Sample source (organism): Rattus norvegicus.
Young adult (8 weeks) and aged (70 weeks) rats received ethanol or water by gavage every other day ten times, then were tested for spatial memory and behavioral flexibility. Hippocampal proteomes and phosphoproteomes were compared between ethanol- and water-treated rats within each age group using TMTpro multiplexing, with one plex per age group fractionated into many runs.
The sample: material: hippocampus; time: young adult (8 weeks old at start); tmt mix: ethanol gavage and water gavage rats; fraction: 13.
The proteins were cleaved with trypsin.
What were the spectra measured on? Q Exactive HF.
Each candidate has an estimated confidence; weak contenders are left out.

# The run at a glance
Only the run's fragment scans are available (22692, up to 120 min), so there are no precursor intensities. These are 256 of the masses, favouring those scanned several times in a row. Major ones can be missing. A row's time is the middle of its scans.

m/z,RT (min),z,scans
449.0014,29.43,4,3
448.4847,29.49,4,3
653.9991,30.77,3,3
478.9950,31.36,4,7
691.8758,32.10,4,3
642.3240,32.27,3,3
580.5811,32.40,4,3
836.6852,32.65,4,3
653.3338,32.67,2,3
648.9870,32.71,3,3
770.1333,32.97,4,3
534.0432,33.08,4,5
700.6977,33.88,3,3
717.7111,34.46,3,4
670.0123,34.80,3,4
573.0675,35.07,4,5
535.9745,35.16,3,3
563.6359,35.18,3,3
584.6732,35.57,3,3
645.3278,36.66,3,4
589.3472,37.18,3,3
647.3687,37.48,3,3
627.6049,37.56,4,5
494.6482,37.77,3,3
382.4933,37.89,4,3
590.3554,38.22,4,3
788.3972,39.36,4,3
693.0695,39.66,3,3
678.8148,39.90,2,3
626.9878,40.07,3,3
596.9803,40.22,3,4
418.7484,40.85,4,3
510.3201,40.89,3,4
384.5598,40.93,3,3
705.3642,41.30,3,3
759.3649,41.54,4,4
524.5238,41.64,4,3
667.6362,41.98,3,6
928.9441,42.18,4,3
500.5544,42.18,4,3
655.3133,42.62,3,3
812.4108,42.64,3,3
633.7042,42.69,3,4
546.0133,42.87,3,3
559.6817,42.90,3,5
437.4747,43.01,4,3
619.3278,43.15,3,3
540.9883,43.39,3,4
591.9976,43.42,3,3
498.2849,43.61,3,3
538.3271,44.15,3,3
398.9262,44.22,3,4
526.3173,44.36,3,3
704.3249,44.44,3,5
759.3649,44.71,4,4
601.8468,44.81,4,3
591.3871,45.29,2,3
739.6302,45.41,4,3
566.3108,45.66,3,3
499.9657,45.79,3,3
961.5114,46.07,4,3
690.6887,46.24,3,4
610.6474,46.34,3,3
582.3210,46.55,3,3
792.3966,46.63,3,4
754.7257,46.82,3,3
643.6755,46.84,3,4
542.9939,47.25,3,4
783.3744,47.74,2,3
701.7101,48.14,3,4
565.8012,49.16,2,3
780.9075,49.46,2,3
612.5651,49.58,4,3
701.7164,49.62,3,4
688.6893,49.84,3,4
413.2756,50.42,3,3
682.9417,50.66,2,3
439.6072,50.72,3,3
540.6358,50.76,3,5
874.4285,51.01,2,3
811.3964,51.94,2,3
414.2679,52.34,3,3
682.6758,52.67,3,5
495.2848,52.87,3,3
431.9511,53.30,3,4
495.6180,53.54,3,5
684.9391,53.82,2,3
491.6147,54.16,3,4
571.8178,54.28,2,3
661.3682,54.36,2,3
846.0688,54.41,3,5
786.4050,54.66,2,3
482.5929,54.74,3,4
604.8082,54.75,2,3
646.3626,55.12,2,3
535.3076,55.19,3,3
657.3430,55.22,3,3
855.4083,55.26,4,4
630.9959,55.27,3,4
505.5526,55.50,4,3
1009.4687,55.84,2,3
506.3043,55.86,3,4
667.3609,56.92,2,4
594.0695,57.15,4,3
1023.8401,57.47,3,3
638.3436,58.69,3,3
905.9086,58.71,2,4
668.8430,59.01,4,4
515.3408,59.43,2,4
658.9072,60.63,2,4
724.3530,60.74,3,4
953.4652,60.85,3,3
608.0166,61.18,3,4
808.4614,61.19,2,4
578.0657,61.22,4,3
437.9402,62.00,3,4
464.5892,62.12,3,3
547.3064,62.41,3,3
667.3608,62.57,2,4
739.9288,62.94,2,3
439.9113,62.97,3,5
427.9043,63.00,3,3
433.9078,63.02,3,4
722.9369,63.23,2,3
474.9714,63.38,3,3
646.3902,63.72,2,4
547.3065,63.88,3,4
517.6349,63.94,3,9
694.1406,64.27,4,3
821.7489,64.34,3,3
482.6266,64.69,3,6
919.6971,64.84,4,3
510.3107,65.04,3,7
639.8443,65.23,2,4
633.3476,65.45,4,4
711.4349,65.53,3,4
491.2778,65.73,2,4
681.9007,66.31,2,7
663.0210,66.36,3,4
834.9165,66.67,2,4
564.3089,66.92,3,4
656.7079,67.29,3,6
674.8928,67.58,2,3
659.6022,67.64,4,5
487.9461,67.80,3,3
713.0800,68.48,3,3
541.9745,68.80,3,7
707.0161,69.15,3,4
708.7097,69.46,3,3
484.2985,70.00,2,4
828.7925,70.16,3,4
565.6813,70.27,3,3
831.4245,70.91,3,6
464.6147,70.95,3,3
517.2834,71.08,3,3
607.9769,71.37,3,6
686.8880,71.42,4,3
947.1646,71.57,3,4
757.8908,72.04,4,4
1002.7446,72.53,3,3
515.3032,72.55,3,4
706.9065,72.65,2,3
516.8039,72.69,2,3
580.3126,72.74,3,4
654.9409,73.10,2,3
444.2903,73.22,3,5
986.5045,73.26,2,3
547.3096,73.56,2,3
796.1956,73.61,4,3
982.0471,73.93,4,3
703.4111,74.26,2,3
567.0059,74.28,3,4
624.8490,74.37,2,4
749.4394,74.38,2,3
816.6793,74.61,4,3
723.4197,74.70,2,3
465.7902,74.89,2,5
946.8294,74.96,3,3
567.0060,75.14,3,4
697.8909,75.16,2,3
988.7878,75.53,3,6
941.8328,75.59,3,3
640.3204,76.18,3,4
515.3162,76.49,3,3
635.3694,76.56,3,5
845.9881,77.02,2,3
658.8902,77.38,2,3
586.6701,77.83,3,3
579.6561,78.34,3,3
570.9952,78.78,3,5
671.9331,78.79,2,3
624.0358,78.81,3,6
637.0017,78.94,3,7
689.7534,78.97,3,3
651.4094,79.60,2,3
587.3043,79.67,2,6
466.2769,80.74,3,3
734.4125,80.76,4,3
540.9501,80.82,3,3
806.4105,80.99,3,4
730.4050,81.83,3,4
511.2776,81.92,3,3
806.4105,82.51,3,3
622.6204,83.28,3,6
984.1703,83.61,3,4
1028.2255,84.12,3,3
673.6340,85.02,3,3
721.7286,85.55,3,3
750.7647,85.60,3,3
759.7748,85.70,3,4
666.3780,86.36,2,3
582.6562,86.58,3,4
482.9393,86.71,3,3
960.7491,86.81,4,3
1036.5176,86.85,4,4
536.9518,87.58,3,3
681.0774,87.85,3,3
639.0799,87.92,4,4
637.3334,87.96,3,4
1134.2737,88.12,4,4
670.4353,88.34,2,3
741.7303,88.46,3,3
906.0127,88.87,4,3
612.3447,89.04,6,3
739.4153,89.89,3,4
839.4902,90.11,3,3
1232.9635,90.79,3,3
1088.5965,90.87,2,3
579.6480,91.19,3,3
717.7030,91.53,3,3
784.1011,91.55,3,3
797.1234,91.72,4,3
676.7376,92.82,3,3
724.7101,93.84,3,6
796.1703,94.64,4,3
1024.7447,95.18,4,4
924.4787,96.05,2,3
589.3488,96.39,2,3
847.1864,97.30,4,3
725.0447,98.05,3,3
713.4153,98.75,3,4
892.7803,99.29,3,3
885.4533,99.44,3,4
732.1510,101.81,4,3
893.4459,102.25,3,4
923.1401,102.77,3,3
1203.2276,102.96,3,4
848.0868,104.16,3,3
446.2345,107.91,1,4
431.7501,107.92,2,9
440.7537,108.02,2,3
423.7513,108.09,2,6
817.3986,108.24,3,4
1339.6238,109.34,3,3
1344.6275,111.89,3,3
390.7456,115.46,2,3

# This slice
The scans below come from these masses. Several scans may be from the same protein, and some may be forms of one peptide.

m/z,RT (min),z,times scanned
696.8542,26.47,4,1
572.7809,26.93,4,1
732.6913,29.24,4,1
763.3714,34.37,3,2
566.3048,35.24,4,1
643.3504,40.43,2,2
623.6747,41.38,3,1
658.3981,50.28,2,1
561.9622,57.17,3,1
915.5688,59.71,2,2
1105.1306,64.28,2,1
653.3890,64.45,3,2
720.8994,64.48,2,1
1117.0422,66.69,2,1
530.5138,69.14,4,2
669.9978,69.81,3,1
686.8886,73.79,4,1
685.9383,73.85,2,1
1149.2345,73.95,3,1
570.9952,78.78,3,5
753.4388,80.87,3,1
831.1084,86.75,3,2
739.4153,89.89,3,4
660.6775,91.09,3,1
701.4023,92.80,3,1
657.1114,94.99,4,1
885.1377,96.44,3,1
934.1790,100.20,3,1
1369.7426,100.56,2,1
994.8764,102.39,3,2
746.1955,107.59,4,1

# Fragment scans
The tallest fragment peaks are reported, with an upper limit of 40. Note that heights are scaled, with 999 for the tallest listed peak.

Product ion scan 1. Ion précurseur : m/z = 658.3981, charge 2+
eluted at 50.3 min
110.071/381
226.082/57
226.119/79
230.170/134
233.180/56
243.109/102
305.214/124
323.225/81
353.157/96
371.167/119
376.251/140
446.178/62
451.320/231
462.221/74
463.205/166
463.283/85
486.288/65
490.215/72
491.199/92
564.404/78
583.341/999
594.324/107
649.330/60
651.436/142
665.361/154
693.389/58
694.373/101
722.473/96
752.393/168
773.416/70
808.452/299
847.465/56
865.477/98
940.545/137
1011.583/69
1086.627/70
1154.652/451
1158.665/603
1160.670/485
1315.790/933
Annotated peaks: 451.320 (y1), 564.404 (y2), 651.436 (y3), 722.473 (y4), 940.545 (y6), 376.251 (b1), 463.283 (b2), 594.324 (b3), 665.361 (b4), 752.393 (b5), 865.477 (b6), 847.465 (b6-H2O), 1315.790 (prec), 305.214 (whole tag)
Candidate: (tmtpro)-ASMASLK(tmtpro), probability 0.99
Source protein: La-related protein 7 (Larp7, Q5XI01)

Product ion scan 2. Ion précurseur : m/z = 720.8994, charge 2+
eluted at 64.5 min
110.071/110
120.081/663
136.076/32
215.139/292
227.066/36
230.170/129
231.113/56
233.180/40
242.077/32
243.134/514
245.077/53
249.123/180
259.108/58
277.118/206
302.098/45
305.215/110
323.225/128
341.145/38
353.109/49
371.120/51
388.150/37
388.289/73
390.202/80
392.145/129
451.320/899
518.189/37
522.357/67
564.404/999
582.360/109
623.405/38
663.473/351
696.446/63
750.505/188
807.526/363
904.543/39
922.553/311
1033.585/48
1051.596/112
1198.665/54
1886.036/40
Annotated peaks: 451.320 (y1), 564.404 (y2), 663.473 (y3), 750.505 (y4), 807.526 (y5), 922.553 (y6), 1051.596 (y7), 1198.665 (y8), 243.134 (b2), 390.202 (b3), 904.543 (y6-H2O), 1033.585 (y7-H2O), 215.139 (a2), 227.066 (internal ED-H2O), 245.077 (internal ED), 249.123 (internal EF-CO), 259.108 (internal EF-H2O), 277.118 (internal EF), 302.098 (internal EDG), 392.145 (internal FED), 120.081 (F immonium), 305.215 (whole tag)
Candidate: LEFEDGSVLK(tmtpro), probability 0.99
Source protein: Ubiquitin carboxyl-terminal hydrolase isozyme L1 (Uchl1, Q00981)

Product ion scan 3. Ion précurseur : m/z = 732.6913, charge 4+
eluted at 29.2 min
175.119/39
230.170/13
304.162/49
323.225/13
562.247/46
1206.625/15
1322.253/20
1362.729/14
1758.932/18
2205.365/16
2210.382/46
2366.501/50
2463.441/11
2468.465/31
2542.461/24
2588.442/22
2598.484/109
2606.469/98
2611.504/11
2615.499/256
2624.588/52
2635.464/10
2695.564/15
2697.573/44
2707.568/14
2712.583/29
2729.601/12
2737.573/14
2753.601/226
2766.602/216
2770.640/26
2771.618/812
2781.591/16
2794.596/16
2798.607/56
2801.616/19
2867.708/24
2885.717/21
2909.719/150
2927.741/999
Annotated peaks: 175.119 (y1), 304.162 (y2), 562.247 (y4), 1206.625 (y7), 1362.729 (y8), 1758.932 (y12), 2366.501 (b10), 2624.588 (b12), 2927.741 (prec)
Candidate: (tmtpro)-K(tmtpro)K(tmtpro)PLGERPK(tmtpro)DEEER, probability 0.90
Source protein: La-related protein 7 (Larp7, Q5XI01)

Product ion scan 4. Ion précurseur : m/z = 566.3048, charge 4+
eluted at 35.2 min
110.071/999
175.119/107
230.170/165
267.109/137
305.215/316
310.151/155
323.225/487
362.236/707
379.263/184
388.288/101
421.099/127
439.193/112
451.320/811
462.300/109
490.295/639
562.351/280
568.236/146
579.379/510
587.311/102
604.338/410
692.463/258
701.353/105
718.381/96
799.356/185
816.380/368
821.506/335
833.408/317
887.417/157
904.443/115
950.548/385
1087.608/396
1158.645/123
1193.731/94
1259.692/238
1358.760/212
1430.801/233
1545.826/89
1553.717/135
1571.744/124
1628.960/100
Annotated peaks: 451.320 (y1), 579.379 (y2), 692.463 (y3), 821.506 (y4), 950.548 (y5), 1087.608 (y6), 1158.645 (y7), 1259.692 (y8), 1358.760 (y9), 362.236 (b1), 490.295 (b2), 604.338 (b3), 718.381 (b4), 833.408 (b5), 904.443 (b6), 562.351 (y2-NH3), 587.311 (b3-NH3), 701.353 (b4-NH3), 816.380 (b5-NH3), 887.417 (b6-NH3), 1553.717 (b12-NH3), 462.300 (a2), 267.109 (internal HE), 310.151 (internal TAH), 439.193 (internal TAHE), 110.071 (H immonium), 305.215 (whole tag)
Candidate: (tmtpro)-GQNNDAVTAHEEIQK(tmtpro), probability 0.99
Source protein: Zinc finger FYVE domain-containing protein 16 (Zfyve16, D4ADF6)

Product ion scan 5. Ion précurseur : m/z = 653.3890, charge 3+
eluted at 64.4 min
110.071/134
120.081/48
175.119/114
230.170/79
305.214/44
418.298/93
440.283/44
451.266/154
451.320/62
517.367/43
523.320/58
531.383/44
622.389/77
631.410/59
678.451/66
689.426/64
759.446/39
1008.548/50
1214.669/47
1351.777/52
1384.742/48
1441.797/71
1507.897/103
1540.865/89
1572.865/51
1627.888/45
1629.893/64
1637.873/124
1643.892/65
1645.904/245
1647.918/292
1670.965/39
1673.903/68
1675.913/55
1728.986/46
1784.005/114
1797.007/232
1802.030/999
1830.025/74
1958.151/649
Annotated peaks: 175.119 (y1), 451.266 (y3), 1214.669 (y7), 1441.797 (y9), 1540.865 (y10), 418.298 (b1), 517.367 (b2), 631.410 (b3), 1507.897 (b8), 1670.965 (b9), 1958.151 (prec), 305.214 (whole tag)
Candidate: (tmtpro)-LVNLSEK(tmtpro)DYIR, probability 0.99
Source protein: Obg-like ATPase 1 (Ola1, A0JPJ7)

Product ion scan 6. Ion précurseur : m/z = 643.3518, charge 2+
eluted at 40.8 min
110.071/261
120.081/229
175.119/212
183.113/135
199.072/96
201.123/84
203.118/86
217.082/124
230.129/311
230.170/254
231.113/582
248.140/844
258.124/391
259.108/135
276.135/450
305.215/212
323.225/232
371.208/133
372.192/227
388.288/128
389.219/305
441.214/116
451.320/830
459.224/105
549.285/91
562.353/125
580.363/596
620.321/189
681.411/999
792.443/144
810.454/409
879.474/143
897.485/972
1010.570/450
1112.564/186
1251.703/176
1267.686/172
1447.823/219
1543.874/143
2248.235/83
Annotated peaks: 451.320 (y1), 580.363 (y2), 681.411 (y3), 810.454 (y4), 897.485 (y5), 1010.570 (y6), 276.135 (b2), 389.219 (b3), 562.353 (y2-H2O), 792.443 (y4-H2O), 879.474 (y5-H2O), 258.124 (b2-H2O), 259.108 (b2-NH3), 371.208 (b3-H2O), 372.192 (b3-NH3), 459.224 (b4-NH3), 248.140 (a2), 183.113 (internal LS-H2O), 199.072 (internal SE-H2O), 201.123 (internal LS), 217.082 (internal SE), 120.081 (F immonium), 305.215 (whole tag)
Candidate: QFLSETEK(tmtpro), probability 0.99
Source protein: Ubiquitin carboxyl-terminal hydrolase isozyme L1 (Uchl1, Q00981)

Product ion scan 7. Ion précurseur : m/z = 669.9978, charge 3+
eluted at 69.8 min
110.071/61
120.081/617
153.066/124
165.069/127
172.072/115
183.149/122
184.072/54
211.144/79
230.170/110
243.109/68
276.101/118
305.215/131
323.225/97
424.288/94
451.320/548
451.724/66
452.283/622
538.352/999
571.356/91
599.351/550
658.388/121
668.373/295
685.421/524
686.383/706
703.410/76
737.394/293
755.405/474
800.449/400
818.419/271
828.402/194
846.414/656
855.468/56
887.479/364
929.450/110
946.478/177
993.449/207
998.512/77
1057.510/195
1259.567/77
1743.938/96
Annotated peaks: 451.320 (y1), 538.352 (y2), 685.421 (y3), 800.449 (y4), 887.479 (y5), 452.283 (b1), 599.351 (b2), 686.383 (b3), 846.414 (b4), 993.449 (b5), 998.512 (y6-NH3), 668.373 (b3-H2O), 828.402 (b4-H2O), 929.450 (b5-CH4SO), 1057.510 (b6-CH4SO), 1259.567 (b8-CH4SO), 424.288 (a1), 571.356 (a2), 658.388 (a3), 818.419 (a4), 276.101 (internal M(ox)Q), 120.081 (F immonium), 305.215 (whole tag)
Candidate: (tmtpro)-FFSC(cam)M(ox)QSDFSK(tmtpro), probability 0.99
Source protein: NAD-dependent protein deacetylase sirtuin-2 (Sirt2, Q5RJQ4)

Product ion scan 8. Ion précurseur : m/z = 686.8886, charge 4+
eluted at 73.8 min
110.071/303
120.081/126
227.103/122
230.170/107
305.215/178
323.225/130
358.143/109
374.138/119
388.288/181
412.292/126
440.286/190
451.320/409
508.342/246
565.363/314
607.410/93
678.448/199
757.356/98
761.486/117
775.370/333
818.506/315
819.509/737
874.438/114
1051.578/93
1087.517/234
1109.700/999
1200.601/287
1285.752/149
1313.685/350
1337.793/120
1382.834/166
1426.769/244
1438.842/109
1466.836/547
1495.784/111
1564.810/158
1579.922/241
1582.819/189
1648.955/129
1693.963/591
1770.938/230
Annotated peaks: 451.320 (y1), 565.363 (y2), 678.448 (y3), 1051.578 (y6), 1109.700 (b4), 1337.793 (b6), 1466.836 (b7), 1579.922 (b8), 1693.963 (b9), 761.486 (y4-CH4SO), 1438.842 (a7), 358.143 (internal PME), 374.138 (internal PEM(ox)), 305.215 (whole tag)
Candidate: (tmtpro)-MQLK(tmtpro)PMEINPEM(ox)LNK(tmtpro), probability 0.99
Source protein: Ubiquitin carboxyl-terminal hydrolase isozyme L1 (Uchl1, Q00981)

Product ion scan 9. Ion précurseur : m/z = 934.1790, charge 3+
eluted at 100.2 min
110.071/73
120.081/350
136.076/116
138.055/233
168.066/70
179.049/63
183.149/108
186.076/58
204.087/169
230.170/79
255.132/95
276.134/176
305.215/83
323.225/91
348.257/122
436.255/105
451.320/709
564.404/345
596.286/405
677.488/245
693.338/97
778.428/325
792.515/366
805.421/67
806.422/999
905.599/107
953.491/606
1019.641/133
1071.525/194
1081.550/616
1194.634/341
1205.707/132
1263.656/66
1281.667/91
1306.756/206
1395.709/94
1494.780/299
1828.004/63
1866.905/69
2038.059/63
Annotated peaks: 451.320 (y1), 564.404 (y2), 677.488 (y3), 792.515 (y4), 905.599 (y5), 1019.641 (y6), 1205.707 (y8), 1306.756 (y9), 436.255 (b1), 596.286 (b2), 693.338 (b3), 806.422 (b4), 953.491 (b5), 1081.550 (b6), 1194.634 (b7), 1281.667 (b8), 1395.709 (b9), 1494.780 (b10), 1263.656 (b8-H2O), 778.428 (a4), 276.134 (internal FQ), 120.081 (F immonium), 305.215 (whole tag)
Candidate: (tmtpro)-MC(cam)PIFQISNVTGENLDLLK(tmtpro), probability 0.99
Source protein: GTP-binding protein 1 (Gtpbp1, D2XV59)

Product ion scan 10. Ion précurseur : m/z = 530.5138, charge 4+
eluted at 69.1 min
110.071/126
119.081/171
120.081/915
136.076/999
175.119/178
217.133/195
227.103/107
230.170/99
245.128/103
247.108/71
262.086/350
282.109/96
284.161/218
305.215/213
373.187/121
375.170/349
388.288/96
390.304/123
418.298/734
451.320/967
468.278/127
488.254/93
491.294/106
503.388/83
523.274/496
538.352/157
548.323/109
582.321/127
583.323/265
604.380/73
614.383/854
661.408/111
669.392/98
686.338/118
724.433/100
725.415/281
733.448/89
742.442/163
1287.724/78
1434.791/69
Annotated peaks: 451.320 (y1), 614.383 (y2), 742.442 (y3), 262.086 (b2), 375.170 (b3), 488.254 (b4), 724.433 (y3-H2O), 725.415 (y3-NH3), 686.338 (y9-NH3(2+)), 217.133 (internal PF-CO), 227.103 (internal EP), 245.128 (internal PF), 373.187 (internal PFQ), 120.081 (F immonium), 136.076 (Y immonium), 305.215 (whole tag)
Candidate: TC(cam)LLNETGDEPFQYK(tmtpro), probability 0.90
Source protein: Glutamine synthetase (Glul, P09606)

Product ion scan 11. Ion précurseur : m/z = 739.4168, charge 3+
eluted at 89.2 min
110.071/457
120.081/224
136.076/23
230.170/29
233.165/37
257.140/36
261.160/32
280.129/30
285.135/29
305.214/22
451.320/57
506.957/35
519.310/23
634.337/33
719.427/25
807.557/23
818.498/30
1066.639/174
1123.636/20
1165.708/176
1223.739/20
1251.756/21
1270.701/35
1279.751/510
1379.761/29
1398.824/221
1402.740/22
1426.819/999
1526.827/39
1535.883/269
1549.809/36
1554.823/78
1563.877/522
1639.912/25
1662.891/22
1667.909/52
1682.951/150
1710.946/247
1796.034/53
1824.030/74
Annotated peaks: 280.129 (y2), 519.310 (b2), 634.337 (b3), 1066.639 (b4), 1165.708 (b5), 1279.751 (b6), 1426.819 (b7), 1563.877 (b8), 1710.946 (b9), 1824.030 (b10), 1251.756 (a6), 1398.824 (a7), 1535.883 (a8), 1682.951 (a9), 1796.034 (a10), 233.165 (internal FI-CO), 257.140 (internal FH-CO), 261.160 (internal FI), 285.135 (internal FH), 110.071 (H immonium), 120.081 (F immonium), 305.214 (whole tag)
Candidate: (tmtpro)-VDDK(tmtpro)VNFHFILFN, probability 0.99
Source protein: Ubiquitin carboxyl-terminal hydrolase isozyme L1 (Uchl1, Q00981)

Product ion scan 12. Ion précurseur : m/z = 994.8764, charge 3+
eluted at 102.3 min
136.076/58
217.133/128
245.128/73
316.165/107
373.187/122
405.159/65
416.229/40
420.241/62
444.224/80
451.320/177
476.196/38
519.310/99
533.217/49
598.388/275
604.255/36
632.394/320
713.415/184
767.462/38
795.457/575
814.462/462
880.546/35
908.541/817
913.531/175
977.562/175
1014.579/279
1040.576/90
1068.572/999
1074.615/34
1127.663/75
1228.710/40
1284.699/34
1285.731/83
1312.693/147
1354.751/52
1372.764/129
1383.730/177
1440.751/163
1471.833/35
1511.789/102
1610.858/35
Annotated peaks: 451.320 (y1), 598.388 (y2), 713.415 (y3), 814.462 (y4), 913.531 (y5), 1014.579 (y6), 1127.663 (y7), 1228.710 (y8), 1285.731 (y9), 1372.764 (y10), 1471.833 (y11), 420.241 (b1), 519.310 (b2), 632.394 (b3), 795.457 (b4), 908.541 (b5), 1068.572 (b6), 1312.693 (b8), 1383.730 (b9), 1440.751 (b10), 1511.789 (b11), 1610.858 (b12), 1354.751 (y10-H2O), 767.462 (a4), 880.546 (a5), 1040.576 (a6), 1284.699 (a8), 217.133 (internal PF-CO), 245.128 (internal PF), 316.165 (internal PFA), 373.187 (internal PFAG), 405.159 (internal C(cam)PF), 444.224 (internal PFAGA), 476.196 (internal C(cam)PFA), 136.076 (Y immonium)
Candidate: (tmtpro)-DVIYIC(cam)PFAGAVSGTLTVTDFK(tmtpro), probability 0.99
Source protein: phosphatidylinositol-3,5-bisphosphate 3-phosphatase (Mtmr1, A0A8I5Y1D5)

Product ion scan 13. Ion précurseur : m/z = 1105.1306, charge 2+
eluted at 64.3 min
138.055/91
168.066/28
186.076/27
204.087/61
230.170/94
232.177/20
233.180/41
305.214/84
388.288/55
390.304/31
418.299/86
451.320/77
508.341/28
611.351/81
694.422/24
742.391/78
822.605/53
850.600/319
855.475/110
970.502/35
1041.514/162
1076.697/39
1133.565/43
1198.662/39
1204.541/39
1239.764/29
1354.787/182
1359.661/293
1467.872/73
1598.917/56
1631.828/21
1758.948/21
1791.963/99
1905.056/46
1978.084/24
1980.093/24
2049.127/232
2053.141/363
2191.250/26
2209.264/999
Annotated peaks: 451.320 (y1), 611.351 (y2), 742.391 (y3), 855.475 (y4), 970.502 (y5), 1133.565 (y6), 1359.661 (y8), 1791.963 (y9), 418.299 (b1), 850.600 (b2), 1076.697 (b4), 1239.764 (b5), 1354.787 (b6), 1467.872 (b7), 1598.917 (b8), 1758.948 (b9), 390.304 (a1), 822.605 (a2), 2209.264 (prec), 305.214 (whole tag)
Candidate: (tmtpro)-LK(tmtpro)PEYDIMC(cam)K(tmtpro), probability 0.99
Source protein: Obg-like ATPase 1 (Ola1, A0JPJ7)

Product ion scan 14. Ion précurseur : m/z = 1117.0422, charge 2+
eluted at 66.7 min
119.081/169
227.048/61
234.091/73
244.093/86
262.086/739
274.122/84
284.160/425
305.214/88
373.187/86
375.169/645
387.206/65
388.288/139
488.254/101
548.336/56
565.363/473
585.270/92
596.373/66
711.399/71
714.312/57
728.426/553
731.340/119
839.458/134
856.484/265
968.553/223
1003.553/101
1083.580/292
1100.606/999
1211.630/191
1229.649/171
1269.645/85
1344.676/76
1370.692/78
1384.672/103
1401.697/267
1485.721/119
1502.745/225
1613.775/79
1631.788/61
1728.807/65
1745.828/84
Against scan 10, the neutral mass is about 114.04 Da heavier. The peaks in common include scan 10's b2, b3 and b4. Shifted by that mass: scan 10's y1 to 565.363 (y2 here), y2 to 728.426 (y3 here), y3 to 856.484 (y4 here).
Annotated peaks: 565.363 (y2), 728.426 (y3), 856.484 (y4), 1003.553 (y5), 1100.606 (y6), 1229.649 (y7), 1344.676 (y8), 1401.697 (y9), 1502.745 (y10), 1631.788 (y11), 1745.828 (y12), 262.086 (b2), 375.169 (b3), 488.254 (b4), 731.340 (b6), 548.336 (y2-NH3), 711.399 (y3-NH3), 839.458 (y4-NH3), 1083.580 (y6-NH3), 1211.630 (y7-H2O), 1384.672 (y9-NH3), 1485.721 (y10-NH3), 1613.775 (y11-H2O), 1728.807 (y12-NH3), 585.270 (b5-NH3), 714.312 (b6-NH3), 234.091 (a2), 244.093 (internal NE), 274.122 (internal C(cam)L), 373.187 (internal PFQ), 387.206 (internal C(cam)LL), 596.373 (internal YK(tmtpro)), 968.553 (internal PFQYK(tmtpro)), 305.214 (whole tag)
Candidate: TC(cam)LLNETGDEPFQYK(tmtpro)N, probability 0.99
Source protein: Glutamine synthetase (Glul, P09606)

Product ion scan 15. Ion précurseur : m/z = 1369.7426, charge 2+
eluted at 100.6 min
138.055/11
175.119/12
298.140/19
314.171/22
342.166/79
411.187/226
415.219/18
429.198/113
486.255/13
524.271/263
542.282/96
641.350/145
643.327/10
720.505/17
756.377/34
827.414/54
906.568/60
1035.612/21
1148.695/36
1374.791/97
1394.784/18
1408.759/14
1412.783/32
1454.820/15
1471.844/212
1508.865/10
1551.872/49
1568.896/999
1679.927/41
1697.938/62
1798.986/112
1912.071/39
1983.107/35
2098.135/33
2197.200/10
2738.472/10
Annotated peaks: 175.119 (y1), 720.505 (y3), 906.568 (y5), 1035.612 (y6), 1148.695 (y7), 1374.791 (y9), 1471.844 (y10), 1568.896 (y11), 1697.938 (y12), 1798.986 (y13), 1912.071 (y14), 1983.107 (y15), 2098.135 (y16), 2197.200 (y17), 342.166 (b3), 429.198 (b4), 542.282 (b5), 641.350 (b6), 756.377 (b7), 827.414 (b8), 1454.820 (y10-NH3), 1551.872 (y11-NH3), 1679.927 (y12-H2O), 411.187 (b4-H2O), 524.271 (b5-H2O), 314.171 (a3), 2738.472 (prec), 415.219 (internal SLVD)
Candidate: (ac)-ADLSLVDALTEPPPEIEGEIK(tmtpro)R, probability 0.99
Source protein: Microtubule-associated protein 4 (Map4, Q5M7W5)

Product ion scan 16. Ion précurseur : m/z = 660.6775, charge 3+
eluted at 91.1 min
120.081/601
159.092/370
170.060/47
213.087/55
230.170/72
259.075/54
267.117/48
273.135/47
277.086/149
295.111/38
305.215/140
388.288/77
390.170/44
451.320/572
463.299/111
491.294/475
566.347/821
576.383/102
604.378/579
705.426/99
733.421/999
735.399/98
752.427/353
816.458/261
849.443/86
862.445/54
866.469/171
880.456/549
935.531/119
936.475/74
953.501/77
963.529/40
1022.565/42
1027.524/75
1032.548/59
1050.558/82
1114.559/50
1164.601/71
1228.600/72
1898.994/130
Annotated peaks: 451.320 (y1), 566.347 (y2), 752.427 (y3), 866.469 (y4), 953.501 (y5), 491.294 (b1), 604.378 (b2), 733.421 (b3), 880.456 (b4), 1027.524 (b5), 1114.559 (b6), 1228.600 (b7), 735.399 (y3-NH3), 849.443 (y4-NH3), 936.475 (y5-NH3), 816.458 (b4-CH4SO), 862.445 (b4-H2O), 963.529 (b5-CH4SO), 1050.558 (b6-CH4SO), 1164.601 (b7-CH4SO), 463.299 (a1), 576.383 (a2), 705.426 (a3), 259.075 (internal EM(ox)-H2O), 267.117 (internal M(ox)F-CO), 277.086 (internal EM(ox)), 295.111 (internal M(ox)F), 390.170 (internal LEM(ox)), 120.081 (F immonium), 159.092 (W immonium), 305.215 (whole tag)
Candidate: (tmtpro)-WLEM(ox)FSNWDK(tmtpro), probability 0.99
Source protein: TBC1 domain family, member 10b (Predicted) (Tbc1d10b, A6I9M3)

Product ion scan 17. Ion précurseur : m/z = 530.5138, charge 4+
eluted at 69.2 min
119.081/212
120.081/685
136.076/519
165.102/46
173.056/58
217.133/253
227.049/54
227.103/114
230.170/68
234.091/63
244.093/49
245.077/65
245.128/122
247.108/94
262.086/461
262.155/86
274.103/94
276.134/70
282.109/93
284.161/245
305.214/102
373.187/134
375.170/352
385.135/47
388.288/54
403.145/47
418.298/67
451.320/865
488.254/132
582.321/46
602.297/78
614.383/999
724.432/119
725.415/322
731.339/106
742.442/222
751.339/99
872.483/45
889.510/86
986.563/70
Same precursor as scan 10 and at about the same time. Recurring here: scan 10's b2, b3, b4, y1, y2 and y3.
Annotated peaks: 451.320 (y1), 614.383 (y2), 742.442 (y3), 889.510 (y4), 986.563 (y5), 262.086 (b2), 375.170 (b3), 488.254 (b4), 602.297 (b5), 731.339 (b6), 724.432 (y3-H2O), 725.415 (y3-NH3), 872.483 (y4-NH3), 234.091 (a2), 173.056 (internal GD), 217.133 (internal PF-CO), 227.103 (internal EP), 244.093 (internal NE), 245.077 (internal DE), 245.128 (internal PF), 274.103 (internal TGD), 276.134 (internal FQ), 373.187 (internal PFQ), 403.145 (internal ETGD), 120.081 (F immonium), 136.076 (Y immonium), 305.214 (whole tag)
Candidate: TC(cam)LLNETGDEPFQYK(tmtpro), probability 0.99
Source protein: Glutamine synthetase (Glul, P09606)

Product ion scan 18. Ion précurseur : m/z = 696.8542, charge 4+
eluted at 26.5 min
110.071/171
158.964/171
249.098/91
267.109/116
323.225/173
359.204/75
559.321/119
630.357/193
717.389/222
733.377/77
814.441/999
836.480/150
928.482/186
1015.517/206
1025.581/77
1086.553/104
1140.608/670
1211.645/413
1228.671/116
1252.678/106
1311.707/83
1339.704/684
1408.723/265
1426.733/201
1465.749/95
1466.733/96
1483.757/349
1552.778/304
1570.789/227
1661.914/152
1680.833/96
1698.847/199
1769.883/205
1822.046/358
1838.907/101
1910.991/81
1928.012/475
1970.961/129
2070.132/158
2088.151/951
Annotated peaks: 359.204 (y3), 559.321 (y5), 630.357 (y6), 717.389 (y7), 814.441 (y8), 928.482 (y9), 1015.517 (y10), 1086.553 (y11), 1025.581 (b6), 1140.608 (b7), 1211.645 (b8), 1339.704 (b9), 1426.733 (b10), 1483.757 (b11), 1570.789 (b12), 1698.847 (b13), 1769.883 (b14), 1970.961 (b16), 1408.723 (b10-H2O), 1465.749 (b11-H2O), 1466.733 (b11-NH3), 733.377 (b11-H2O(2+)), 1552.778 (b12-H2O), 1680.833 (b13-H2O), 1838.907 (b15-H2O), 1311.707 (a9), 249.098 (internal EH-H2O), 267.109 (internal EH), 110.071 (H immonium)
Candidate: (tmtpro)-REHANIDAQSGSQASNPSATVSPR, probability 0.99
Source protein: NAD-dependent protein deacetylase sirtuin-2 (Sirt2, Q5RJQ4)

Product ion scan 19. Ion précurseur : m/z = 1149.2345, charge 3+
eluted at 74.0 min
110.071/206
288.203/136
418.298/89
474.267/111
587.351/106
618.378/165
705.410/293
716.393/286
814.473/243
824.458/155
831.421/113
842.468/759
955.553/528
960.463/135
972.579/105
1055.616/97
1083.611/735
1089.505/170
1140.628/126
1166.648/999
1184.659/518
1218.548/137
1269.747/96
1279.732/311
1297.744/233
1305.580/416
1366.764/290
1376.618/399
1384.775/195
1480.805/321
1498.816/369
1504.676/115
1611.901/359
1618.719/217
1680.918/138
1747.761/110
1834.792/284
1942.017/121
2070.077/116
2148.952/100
Annotated peaks: 288.203 (y2), 474.267 (y4), 587.351 (y5), 716.393 (y6), 831.421 (y7), 960.463 (y8), 1089.505 (y9), 1218.548 (y10), 1305.580 (y11), 1376.618 (y12), 1504.676 (y13), 1618.719 (y14), 1747.761 (y15), 1834.792 (y16), 2148.952 (y19), 418.298 (b1), 618.378 (b3), 705.410 (b4), 842.468 (b5), 955.553 (b6), 1083.611 (b7), 1184.659 (b8), 1297.744 (b9), 1384.775 (b10), 1498.816 (b11), 1611.901 (b12), 1942.017 (b15), 2070.077 (b16), 824.458 (b5-H2O), 1166.648 (b8-H2O), 1279.732 (b9-H2O), 1366.764 (b10-H2O), 1480.805 (b11-H2O), 1680.918 (b13-H2O), 814.473 (a5), 1055.616 (a7), 1269.747 (a9), 110.071 (H immonium)
Candidate: (tmtpro)-IAESHLQTISNLSENQASEEEDELGELR, probability 0.99
Source protein: Protein phosphatase 1 regulatory subunit 1B (Ppp1r1b, Q6J4I0)

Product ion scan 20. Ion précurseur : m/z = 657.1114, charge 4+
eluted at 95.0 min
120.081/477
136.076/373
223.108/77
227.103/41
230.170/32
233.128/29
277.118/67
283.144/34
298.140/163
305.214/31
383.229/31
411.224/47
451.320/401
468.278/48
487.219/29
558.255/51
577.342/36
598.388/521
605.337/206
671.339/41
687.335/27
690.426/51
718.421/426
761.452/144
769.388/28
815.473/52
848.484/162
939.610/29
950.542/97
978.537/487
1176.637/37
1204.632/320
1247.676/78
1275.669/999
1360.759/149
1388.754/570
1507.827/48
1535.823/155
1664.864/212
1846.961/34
Annotated peaks: 451.320 (y1), 598.388 (y2), 761.452 (y3), 848.484 (y4), 468.278 (b1), 605.337 (b2), 718.421 (b3), 815.473 (b4), 978.537 (b5), 1204.632 (b7), 1275.669 (b8), 1388.754 (b9), 1535.823 (b10), 1664.864 (b11), 1846.961 (b13-H2O), 577.342 (a2), 690.426 (a3), 950.542 (a5), 1176.637 (a7), 1247.676 (a8), 1360.759 (a9), 1507.827 (a10), 227.103 (internal PE), 277.118 (internal FE), 298.140 (internal PEA), 411.224 (internal PEAI), 487.219 (internal PYPE), 558.255 (internal PYPEA), 671.339 (internal PYPEAI), 687.335 (internal PEAIFE), 120.081 (F immonium), 136.076 (Y immonium), 305.214 (whole tag)
Candidate: (tmtpro)-YHLPYPEAIFEISYFK(tmtpro), probability 0.99
Source protein: NAD-dependent protein deacetylase sirtuin-2 (Sirt2, Q5RJQ4)

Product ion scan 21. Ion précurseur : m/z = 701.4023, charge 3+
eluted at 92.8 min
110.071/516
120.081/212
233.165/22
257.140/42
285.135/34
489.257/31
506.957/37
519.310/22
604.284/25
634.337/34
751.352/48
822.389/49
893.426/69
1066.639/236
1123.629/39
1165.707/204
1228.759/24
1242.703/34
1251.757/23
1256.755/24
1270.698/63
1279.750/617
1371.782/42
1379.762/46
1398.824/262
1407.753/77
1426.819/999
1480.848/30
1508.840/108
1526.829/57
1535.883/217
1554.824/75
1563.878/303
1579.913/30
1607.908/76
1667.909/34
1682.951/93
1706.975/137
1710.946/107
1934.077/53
Against scan 11, the neutral mass is about 114.04 Da lighter. The peaks in common include that scan's b2, b3, b4, b5, b6, b7, b8 and b9.
Annotated peaks: 519.310 (b2), 634.337 (b3), 1066.639 (b4), 1165.707 (b5), 1279.750 (b6), 1426.819 (b7), 1563.878 (b8), 1710.946 (b9), 1251.757 (a6), 1398.824 (a7), 1535.883 (a8), 1682.951 (a9), 257.140 (internal FH-CO), 285.135 (internal FH), 110.071 (H immonium), 120.081 (F immonium)
Candidate: (tmtpro)-VDDK(tmtpro)VNFHFILF, probability 0.99
Source protein: Ubiquitin carboxyl-terminal hydrolase isozyme L1 (Uchl1, Q00981)

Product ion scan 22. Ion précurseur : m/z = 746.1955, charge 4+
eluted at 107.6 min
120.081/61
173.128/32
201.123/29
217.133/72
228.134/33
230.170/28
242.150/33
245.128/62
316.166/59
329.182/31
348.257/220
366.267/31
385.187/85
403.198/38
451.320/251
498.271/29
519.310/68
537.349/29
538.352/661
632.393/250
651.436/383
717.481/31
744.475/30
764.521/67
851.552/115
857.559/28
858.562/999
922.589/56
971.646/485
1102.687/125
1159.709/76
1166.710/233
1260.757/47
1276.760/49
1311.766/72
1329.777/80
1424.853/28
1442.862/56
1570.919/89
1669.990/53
Annotated peaks: 451.320 (y1), 538.352 (y2), 651.436 (y3), 764.521 (y4), 851.552 (y5), 922.589 (y6), 1166.710 (y8), 519.310 (b2), 632.393 (b3), 858.562 (b5), 971.646 (b6), 1102.687 (b7), 1159.709 (b8), 1260.757 (b9), 1276.760 (y9-H2O), 1329.777 (b10-H2O), 1442.862 (b11-H2O), 1570.919 (b12-H2O), 1669.990 (b13-H2O), 173.128 (internal SL-CO), 201.123 (internal SL), 217.133 (internal PF-CO), 228.134 (internal QV), 242.150 (internal LQ), 245.128 (internal PF), 316.166 (internal PFA), 329.182 (internal SLQ), 403.198 (internal IMGT), 120.081 (F immonium)
Candidate: (tmtpro)-VDLLIIMGTSLQVQPFASLISK(tmtpro), probability 0.99
Source protein: NAD-dependent protein deacetylase sirtuin-2 (Sirt2, Q5RJQ4)

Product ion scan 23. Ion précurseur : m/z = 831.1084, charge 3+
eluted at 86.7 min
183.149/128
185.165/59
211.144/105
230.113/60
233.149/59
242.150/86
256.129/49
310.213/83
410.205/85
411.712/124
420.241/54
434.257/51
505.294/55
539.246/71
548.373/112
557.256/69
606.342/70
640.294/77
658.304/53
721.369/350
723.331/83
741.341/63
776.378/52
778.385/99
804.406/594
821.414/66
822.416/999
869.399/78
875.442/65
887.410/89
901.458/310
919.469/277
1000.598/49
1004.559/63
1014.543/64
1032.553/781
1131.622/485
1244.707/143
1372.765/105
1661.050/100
Annotated peaks: 233.149 (y2), 434.257 (b1), 505.294 (b2), 606.342 (b3), 721.369 (b4), 822.416 (b5), 919.469 (b6), 1032.553 (b7), 1131.622 (b8), 1244.707 (b9), 1372.765 (b10), 804.406 (b5-H2O), 901.458 (b6-H2O), 1014.543 (b7-H2O), 1004.559 (a7), 183.149 (internal PI-CO), 211.144 (internal PI), 230.113 (internal TQ), 242.150 (internal IQ), 256.129 (internal PAS), 310.213 (internal PIV), 557.256 (internal PASATE)
Candidate: (tmtpro)-EATDTPIVIQPASATETTQLT, probability 0.99
Source protein: DnaJ homolog subfamily C member 5 (Dnajc5, P60905)

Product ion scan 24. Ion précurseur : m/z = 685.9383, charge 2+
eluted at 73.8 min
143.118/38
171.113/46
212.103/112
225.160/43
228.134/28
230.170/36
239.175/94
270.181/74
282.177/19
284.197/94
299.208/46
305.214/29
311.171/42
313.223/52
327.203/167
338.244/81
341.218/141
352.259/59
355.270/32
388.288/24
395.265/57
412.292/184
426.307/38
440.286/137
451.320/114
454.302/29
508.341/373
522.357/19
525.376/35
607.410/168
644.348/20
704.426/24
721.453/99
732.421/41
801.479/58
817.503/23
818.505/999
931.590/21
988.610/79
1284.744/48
Annotated peaks: 451.320 (y1), 508.341 (y2), 607.410 (y3), 721.453 (y4), 818.505 (y5), 931.590 (y6), 988.610 (y7), 171.113 (b2), 284.197 (b3), 440.286 (b5), 704.426 (y4-NH3), 801.479 (y5-NH3), 143.118 (a2), 412.292 (a5), 212.103 (internal PN), 270.181 (internal GIV), 311.171 (internal PNV), 327.203 (internal GIVG), 305.214 (whole tag)
Candidate: IGIVGLPNVGK(tmtpro), probability 0.99
Source protein: Obg-like ATPase 1 (Ola1, A0JPJ7)

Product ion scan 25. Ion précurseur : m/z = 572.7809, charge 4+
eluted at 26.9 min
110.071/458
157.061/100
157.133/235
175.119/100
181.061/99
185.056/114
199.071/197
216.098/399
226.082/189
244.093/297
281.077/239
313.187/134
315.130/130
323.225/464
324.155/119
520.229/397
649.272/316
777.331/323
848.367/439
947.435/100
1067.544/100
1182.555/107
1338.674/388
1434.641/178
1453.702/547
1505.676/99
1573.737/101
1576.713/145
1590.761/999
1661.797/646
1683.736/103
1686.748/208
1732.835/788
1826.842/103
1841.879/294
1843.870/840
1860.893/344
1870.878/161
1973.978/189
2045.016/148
Annotated peaks: 175.119 (y1), 520.229 (y4), 649.272 (y5), 777.331 (y6), 848.367 (y7), 947.435 (y8), 110.071 (H immonium)
Candidate: (tmtpro)-NEAIQAAHDSVAQEGQC(cam)R, probability 0.90
Source protein: Ubiquitin carboxyl-terminal hydrolase isozyme L1 (Uchl1, Q00981)

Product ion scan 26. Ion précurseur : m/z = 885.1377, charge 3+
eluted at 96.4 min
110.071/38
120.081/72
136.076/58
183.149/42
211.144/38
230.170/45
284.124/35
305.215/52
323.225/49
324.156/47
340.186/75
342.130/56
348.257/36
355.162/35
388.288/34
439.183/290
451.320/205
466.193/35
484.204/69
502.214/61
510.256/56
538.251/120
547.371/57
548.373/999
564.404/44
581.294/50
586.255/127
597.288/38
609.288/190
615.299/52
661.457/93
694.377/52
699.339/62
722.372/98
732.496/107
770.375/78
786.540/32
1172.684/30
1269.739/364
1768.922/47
Annotated peaks: 451.320 (y1), 548.373 (y2), 661.457 (y3), 732.496 (y4), 1172.684 (y8), 1269.739 (y9), 502.214 (b5), 615.299 (b6), 484.204 (b5-H2O), 597.288 (b6-H2O), 183.149 (internal LP-CO), 211.144 (internal LP), 324.156 (internal PPE), 340.186 (internal PIE), 342.130 (internal PED), 439.183 (internal PPED), 538.251 (internal PPEDV), 586.255 (internal PIEMD), 609.288 (internal PPEDVA), 699.339 (internal PIEMDL), 305.215 (whole tag)
Candidate: EAETALPIEMDLAPPEDVALPK(tmtpro), probability 0.90
Source protein: Microtubule-associated protein 4 (Map4, Q5M7W5)

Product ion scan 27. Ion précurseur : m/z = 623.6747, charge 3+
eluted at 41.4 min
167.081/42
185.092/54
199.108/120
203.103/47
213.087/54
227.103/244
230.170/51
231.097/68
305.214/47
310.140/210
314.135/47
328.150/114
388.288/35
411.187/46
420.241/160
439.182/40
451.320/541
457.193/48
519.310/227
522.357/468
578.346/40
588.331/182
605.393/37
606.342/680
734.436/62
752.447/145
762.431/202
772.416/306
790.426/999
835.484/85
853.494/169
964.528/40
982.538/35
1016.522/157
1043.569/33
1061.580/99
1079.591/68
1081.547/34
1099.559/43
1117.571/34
Annotated peaks: 451.320 (y1), 522.357 (y2), 752.447 (y4), 853.494 (y5), 982.538 (y6), 1079.591 (y7), 420.241 (b1), 519.310 (b2), 606.342 (b3), 790.426 (b5), 1016.522 (b7), 1117.571 (b8), 605.393 (y3-H2O), 734.436 (y4-H2O), 835.484 (y5-H2O), 964.528 (y6-H2O), 1061.580 (y7-H2O), 588.331 (b3-H2O), 772.416 (b5-H2O), 1099.559 (b8-H2O), 578.346 (a3), 762.431 (a5), 167.081 (internal SP-H2O), 185.092 (internal SP), 199.108 (internal PE-CO), 203.103 (internal ET-CO), 213.087 (internal ET-H2O), 227.103 (internal PE), 231.097 (internal ET), 310.140 (internal PET-H2O), 314.135 (internal SPE), 328.150 (internal PET), 411.187 (internal PSPE), 457.193 (internal PETE), 305.214 (whole tag)
Candidate: (tmtpro)-DVSPSPETETAK(tmtpro), probability 0.99
Source protein: Microtubule-associated protein 4 (Map4, Q5M7W5)

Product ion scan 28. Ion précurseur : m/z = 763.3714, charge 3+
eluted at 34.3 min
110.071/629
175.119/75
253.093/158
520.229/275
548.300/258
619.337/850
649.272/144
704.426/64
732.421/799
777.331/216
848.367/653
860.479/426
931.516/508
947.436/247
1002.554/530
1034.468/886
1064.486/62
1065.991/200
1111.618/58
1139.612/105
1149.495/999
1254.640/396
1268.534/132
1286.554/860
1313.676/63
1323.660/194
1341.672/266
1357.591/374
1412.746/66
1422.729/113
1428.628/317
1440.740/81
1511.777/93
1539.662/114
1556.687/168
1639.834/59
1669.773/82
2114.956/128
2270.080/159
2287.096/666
Same neutral mass as scan 25, in a different charge state, but 7 min later. Recurring here: that scan's y1, y4, y5, y6, y7 and y8.
Annotated peaks: 175.119 (y1), 520.229 (y4), 649.272 (y5), 777.331 (y6), 848.367 (y7), 947.436 (y8), 1034.468 (y9), 1149.495 (y10), 1286.554 (y11), 1357.591 (y12), 1428.628 (y13), 1556.687 (y14), 1669.773 (y15), 548.300 (b2), 619.337 (b3), 732.421 (b4), 860.479 (b5), 931.516 (b6), 1002.554 (b7), 1139.612 (b8), 1254.640 (b9), 1341.672 (b10), 1440.740 (b11), 1511.777 (b12), 1639.834 (b13), 1268.534 (y11-H2O), 1539.662 (y14-NH3), 1323.660 (b10-H2O), 1422.729 (b11-H2O), 704.426 (a4), 1111.618 (a8), 1313.676 (a10), 1412.746 (a11), 253.093 (internal HD), 110.071 (H immonium)
Candidate: (tmtpro)-NEAIQAAHDSVAQEGQC(cam)R, probability 0.99
Source protein: Ubiquitin carboxyl-terminal hydrolase isozyme L1 (Uchl1, Q00981)

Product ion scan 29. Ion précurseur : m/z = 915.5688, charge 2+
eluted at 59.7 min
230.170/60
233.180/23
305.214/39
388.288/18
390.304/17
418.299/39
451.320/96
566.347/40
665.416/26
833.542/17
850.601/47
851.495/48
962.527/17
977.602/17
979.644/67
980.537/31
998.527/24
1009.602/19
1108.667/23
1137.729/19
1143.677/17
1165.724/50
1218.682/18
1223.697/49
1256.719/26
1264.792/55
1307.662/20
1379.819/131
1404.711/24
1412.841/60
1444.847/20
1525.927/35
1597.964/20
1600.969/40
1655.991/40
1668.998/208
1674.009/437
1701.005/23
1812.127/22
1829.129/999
Annotated peaks: 451.320 (y1), 566.347 (y2), 665.416 (y3), 851.495 (y4), 980.537 (y5), 1412.841 (y6), 418.299 (b1), 850.601 (b2), 979.644 (b3), 1165.724 (b4), 1264.792 (b5), 1379.819 (b6), 962.527 (y5-H2O), 390.304 (a1), 1137.729 (a4), 305.214 (whole tag)
Candidate: (tmtpro)-IK(tmtpro)EWVDK(tmtpro), probability 0.99
Source protein: Obg-like ATPase 1 (Ola1, A0JPJ7)

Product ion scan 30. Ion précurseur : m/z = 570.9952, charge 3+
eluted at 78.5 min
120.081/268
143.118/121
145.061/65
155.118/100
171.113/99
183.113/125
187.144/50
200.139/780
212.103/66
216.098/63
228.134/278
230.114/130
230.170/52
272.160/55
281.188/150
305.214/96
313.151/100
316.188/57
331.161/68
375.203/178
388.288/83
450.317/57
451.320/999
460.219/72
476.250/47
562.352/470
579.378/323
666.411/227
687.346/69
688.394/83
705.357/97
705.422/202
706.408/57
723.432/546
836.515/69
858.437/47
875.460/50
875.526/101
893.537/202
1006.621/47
Annotated peaks: 451.320 (y1), 579.378 (y2), 666.411 (y3), 723.432 (y4), 836.515 (y5), 893.537 (y6), 1006.621 (y7), 228.134 (b2), 375.203 (b3), 476.250 (b4), 705.357 (b6), 875.460 (b8), 562.352 (y2-NH3), 705.422 (y4-H2O), 706.408 (y4-NH3), 875.526 (y6-H2O), 687.346 (b6-H2O), 858.437 (b8-NH3), 200.139 (a2), 143.118 (internal LG-CO), 145.061 (internal GS), 171.113 (internal LG), 212.103 (internal TQ-H2O), 216.098 (internal SQ), 230.114 (internal TQ), 272.160 (internal TLG), 313.151 (internal TQT-H2O), 331.161 (internal TQT), 120.081 (F immonium), 305.214 (whole tag)
Candidate: NLFTQTLGLGSQK(tmtpro), probability 0.99
Source protein: NAD-dependent protein deacetylase sirtuin-2 (Sirt2, Q5RJQ4)

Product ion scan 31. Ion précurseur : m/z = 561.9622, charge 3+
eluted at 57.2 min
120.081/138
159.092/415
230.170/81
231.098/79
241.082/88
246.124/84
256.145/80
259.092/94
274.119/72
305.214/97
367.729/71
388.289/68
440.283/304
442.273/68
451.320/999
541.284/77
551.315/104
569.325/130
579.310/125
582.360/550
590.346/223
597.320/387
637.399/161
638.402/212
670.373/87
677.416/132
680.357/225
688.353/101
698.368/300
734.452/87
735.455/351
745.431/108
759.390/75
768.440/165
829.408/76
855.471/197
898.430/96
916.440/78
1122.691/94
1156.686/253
Annotated peaks: 451.320 (y1), 582.360 (y2), 768.440 (y3), 855.471 (y4), 597.320 (b2), 698.368 (b3), 829.408 (b4), 916.440 (b5), 579.310 (b2-H2O), 680.357 (b3-H2O), 898.430 (b5-H2O), 569.325 (a2), 670.373 (a3), 246.124 (internal SW-CO), 274.119 (internal SW), 159.092 (W immonium), 305.214 (whole tag)
Candidate: (tmtpro)-EYTMSWMK(tmtpro), probability 0.99
Source protein: NAD-dependent protein deacetylase sirtuin-2 (Sirt2, Q5RJQ4)

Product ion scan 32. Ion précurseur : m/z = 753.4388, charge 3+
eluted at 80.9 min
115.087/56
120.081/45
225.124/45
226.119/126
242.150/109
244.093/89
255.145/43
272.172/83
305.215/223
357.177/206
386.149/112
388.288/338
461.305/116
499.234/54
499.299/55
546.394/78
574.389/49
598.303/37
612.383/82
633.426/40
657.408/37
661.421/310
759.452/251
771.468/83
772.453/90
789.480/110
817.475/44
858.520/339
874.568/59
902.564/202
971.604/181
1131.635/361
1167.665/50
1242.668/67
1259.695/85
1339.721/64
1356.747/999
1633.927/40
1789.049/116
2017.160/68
Annotated peaks: 272.172 (y2), 499.299 (y4), 612.383 (y5), 759.452 (y6), 858.520 (y7), 971.604 (y8), 1131.635 (y9), 1259.695 (y10), 1356.747 (y11), 1789.049 (y12), 2017.160 (y14), 242.150 (b2), 357.177 (b3), 902.564 (b5), 255.145 (y2-NH3), 1242.668 (y10-NH3), 1339.721 (y11-NH3), 225.124 (b2-NH3), 874.568 (a5), 226.119 (internal PQ), 244.093 (internal QD), 386.149 (internal PQC(cam)), 499.234 (internal PQC(cam)I), 546.394 (internal LK(tmtpro)), 598.303 (internal PQC(cam)IV), 661.421 (internal DLK(tmtpro)), 789.480 (internal QDLK(tmtpro)), 120.081 (F immonium), 305.215 (whole tag)
Candidate: IQDLK(tmtpro)PQC(cam)IVFLNIPR, probability 0.99
Source protein: Diacylglycerol kinase zeta (Dgkz, O08560)

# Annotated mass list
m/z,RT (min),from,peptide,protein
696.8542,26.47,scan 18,(tmtpro)-REHANIDAQSGSQASNPSATVSPR,Sirt2
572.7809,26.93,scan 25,(tmtpro)-NEAIQAAHDSVAQEGQC(cam)R,Uchl1
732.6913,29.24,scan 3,(tmtpro)-K(tmtpro)K(tmtpro)PLGERPK(tmtpro)DEEER,Larp7
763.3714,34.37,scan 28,(tmtpro)-NEAIQAAHDSVAQEGQC(cam)R,Uchl1
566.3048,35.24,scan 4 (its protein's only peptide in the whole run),(tmtpro)-GQNNDAVTAHEEIQK(tmtpro),Zfyve16 (rests on one peptide)
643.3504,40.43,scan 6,QFLSETEK(tmtpro),Uchl1
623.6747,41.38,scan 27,(tmtpro)-DVSPSPETETAK(tmtpro),Map4
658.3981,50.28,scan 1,(tmtpro)-ASMASLK(tmtpro),Larp7
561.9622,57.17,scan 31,(tmtpro)-EYTMSWMK(tmtpro),Sirt2
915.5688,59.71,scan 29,(tmtpro)-IK(tmtpro)EWVDK(tmtpro),Ola1
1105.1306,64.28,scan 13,(tmtpro)-LK(tmtpro)PEYDIMC(cam)K(tmtpro),Ola1
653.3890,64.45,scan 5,(tmtpro)-LVNLSEK(tmtpro)DYIR,Ola1
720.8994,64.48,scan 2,LEFEDGSVLK(tmtpro),Uchl1
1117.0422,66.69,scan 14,TC(cam)LLNETGDEPFQYK(tmtpro)N,Glul
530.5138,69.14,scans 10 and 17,TC(cam)LLNETGDEPFQYK(tmtpro),Glul
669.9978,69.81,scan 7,(tmtpro)-FFSC(cam)M(ox)QSDFSK(tmtpro),Sirt2
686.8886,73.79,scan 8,(tmtpro)-MQLK(tmtpro)PMEINPEM(ox)LNK(tmtpro),Uchl1
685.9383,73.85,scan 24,IGIVGLPNVGK(tmtpro),Ola1
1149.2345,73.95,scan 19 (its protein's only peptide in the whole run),(tmtpro)-IAESHLQTISNLSENQASEEEDELGELR,Ppp1r1b (rests on one peptide)
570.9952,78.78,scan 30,NLFTQTLGLGSQK(tmtpro),Sirt2
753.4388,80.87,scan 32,IQDLK(tmtpro)PQC(cam)IVFLNIPR,Dgkz
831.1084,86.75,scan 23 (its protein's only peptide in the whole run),(tmtpro)-EATDTPIVIQPASATETTQLT,Dnajc5 (rests on one peptide)
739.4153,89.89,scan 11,(tmtpro)-VDDK(tmtpro)VNFHFILFN,Uchl1
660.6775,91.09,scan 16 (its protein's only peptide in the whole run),(tmtpro)-WLEM(ox)FSNWDK(tmtpro),Tbc1d10b (rests on one peptide)
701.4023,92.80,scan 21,(tmtpro)-VDDK(tmtpro)VNFHFILF,Uchl1
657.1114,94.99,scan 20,(tmtpro)-YHLPYPEAIFEISYFK(tmtpro),Sirt2
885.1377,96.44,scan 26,EAETALPIEMDLAPPEDVALPK(tmtpro),Map4
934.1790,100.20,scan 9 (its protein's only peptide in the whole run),(tmtpro)-MC(cam)PIFQISNVTGENLDLLK(tmtpro),Gtpbp1 (rests on one peptide)
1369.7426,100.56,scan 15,(ac)-ADLSLVDALTEPPPEIEGEIK(tmtpro)R,Map4
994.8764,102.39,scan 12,(tmtpro)-DVIYIC(cam)PFAGAVSGTLTVTDFK(tmtpro),Mtmr1
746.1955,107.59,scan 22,(tmtpro)-VDLLIIMGTSLQVQPFASLISK(tmtpro),Sirt2

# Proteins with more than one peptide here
- Scans 1 and 3: 2 peptides of La-related protein 7 (Larp7, Q5XI01). These scans cover residues 107-120 and 395-401 of its 571 residues.
- Scans 2, 6, 8, 11, 21, 25 and 28: 6 peptides of Ubiquitin carboxyl-terminal hydrolase isozyme L1 (Uchl1, Q00981). These scans cover residues 1-15, 106-123 and 136-166 of its 223 residues.
- Scans 5, 13, 24 and 29: 4 peptides of Obg-like ATPase 1 (Ola1, A0JPJ7). These scans cover residues 25-35, 179-188, 228-238 and 247-253 of its 396 residues.
- Scans 7, 18, 20, 22, 30 and 31: 6 peptides of NAD-dependent protein deacetylase sirtuin-2 (Sirt2, Q5RJQ4). These scans cover residues 6-18, 73-88, 166-173, 206-238 and 309-332 of its 350 residues.
- Scans 10, 14 and 17: 2 peptides of Glutamine synthetase (Glul, P09606). These scans cover residues 358-373 of its 373 residues.
- Scans 15, 26 and 27: 3 peptides of Microtubule-associated protein 4 (Map4, Q5M7W5). These scans cover residues 2-23, 354-375 and 518-529 of its 1057 residues.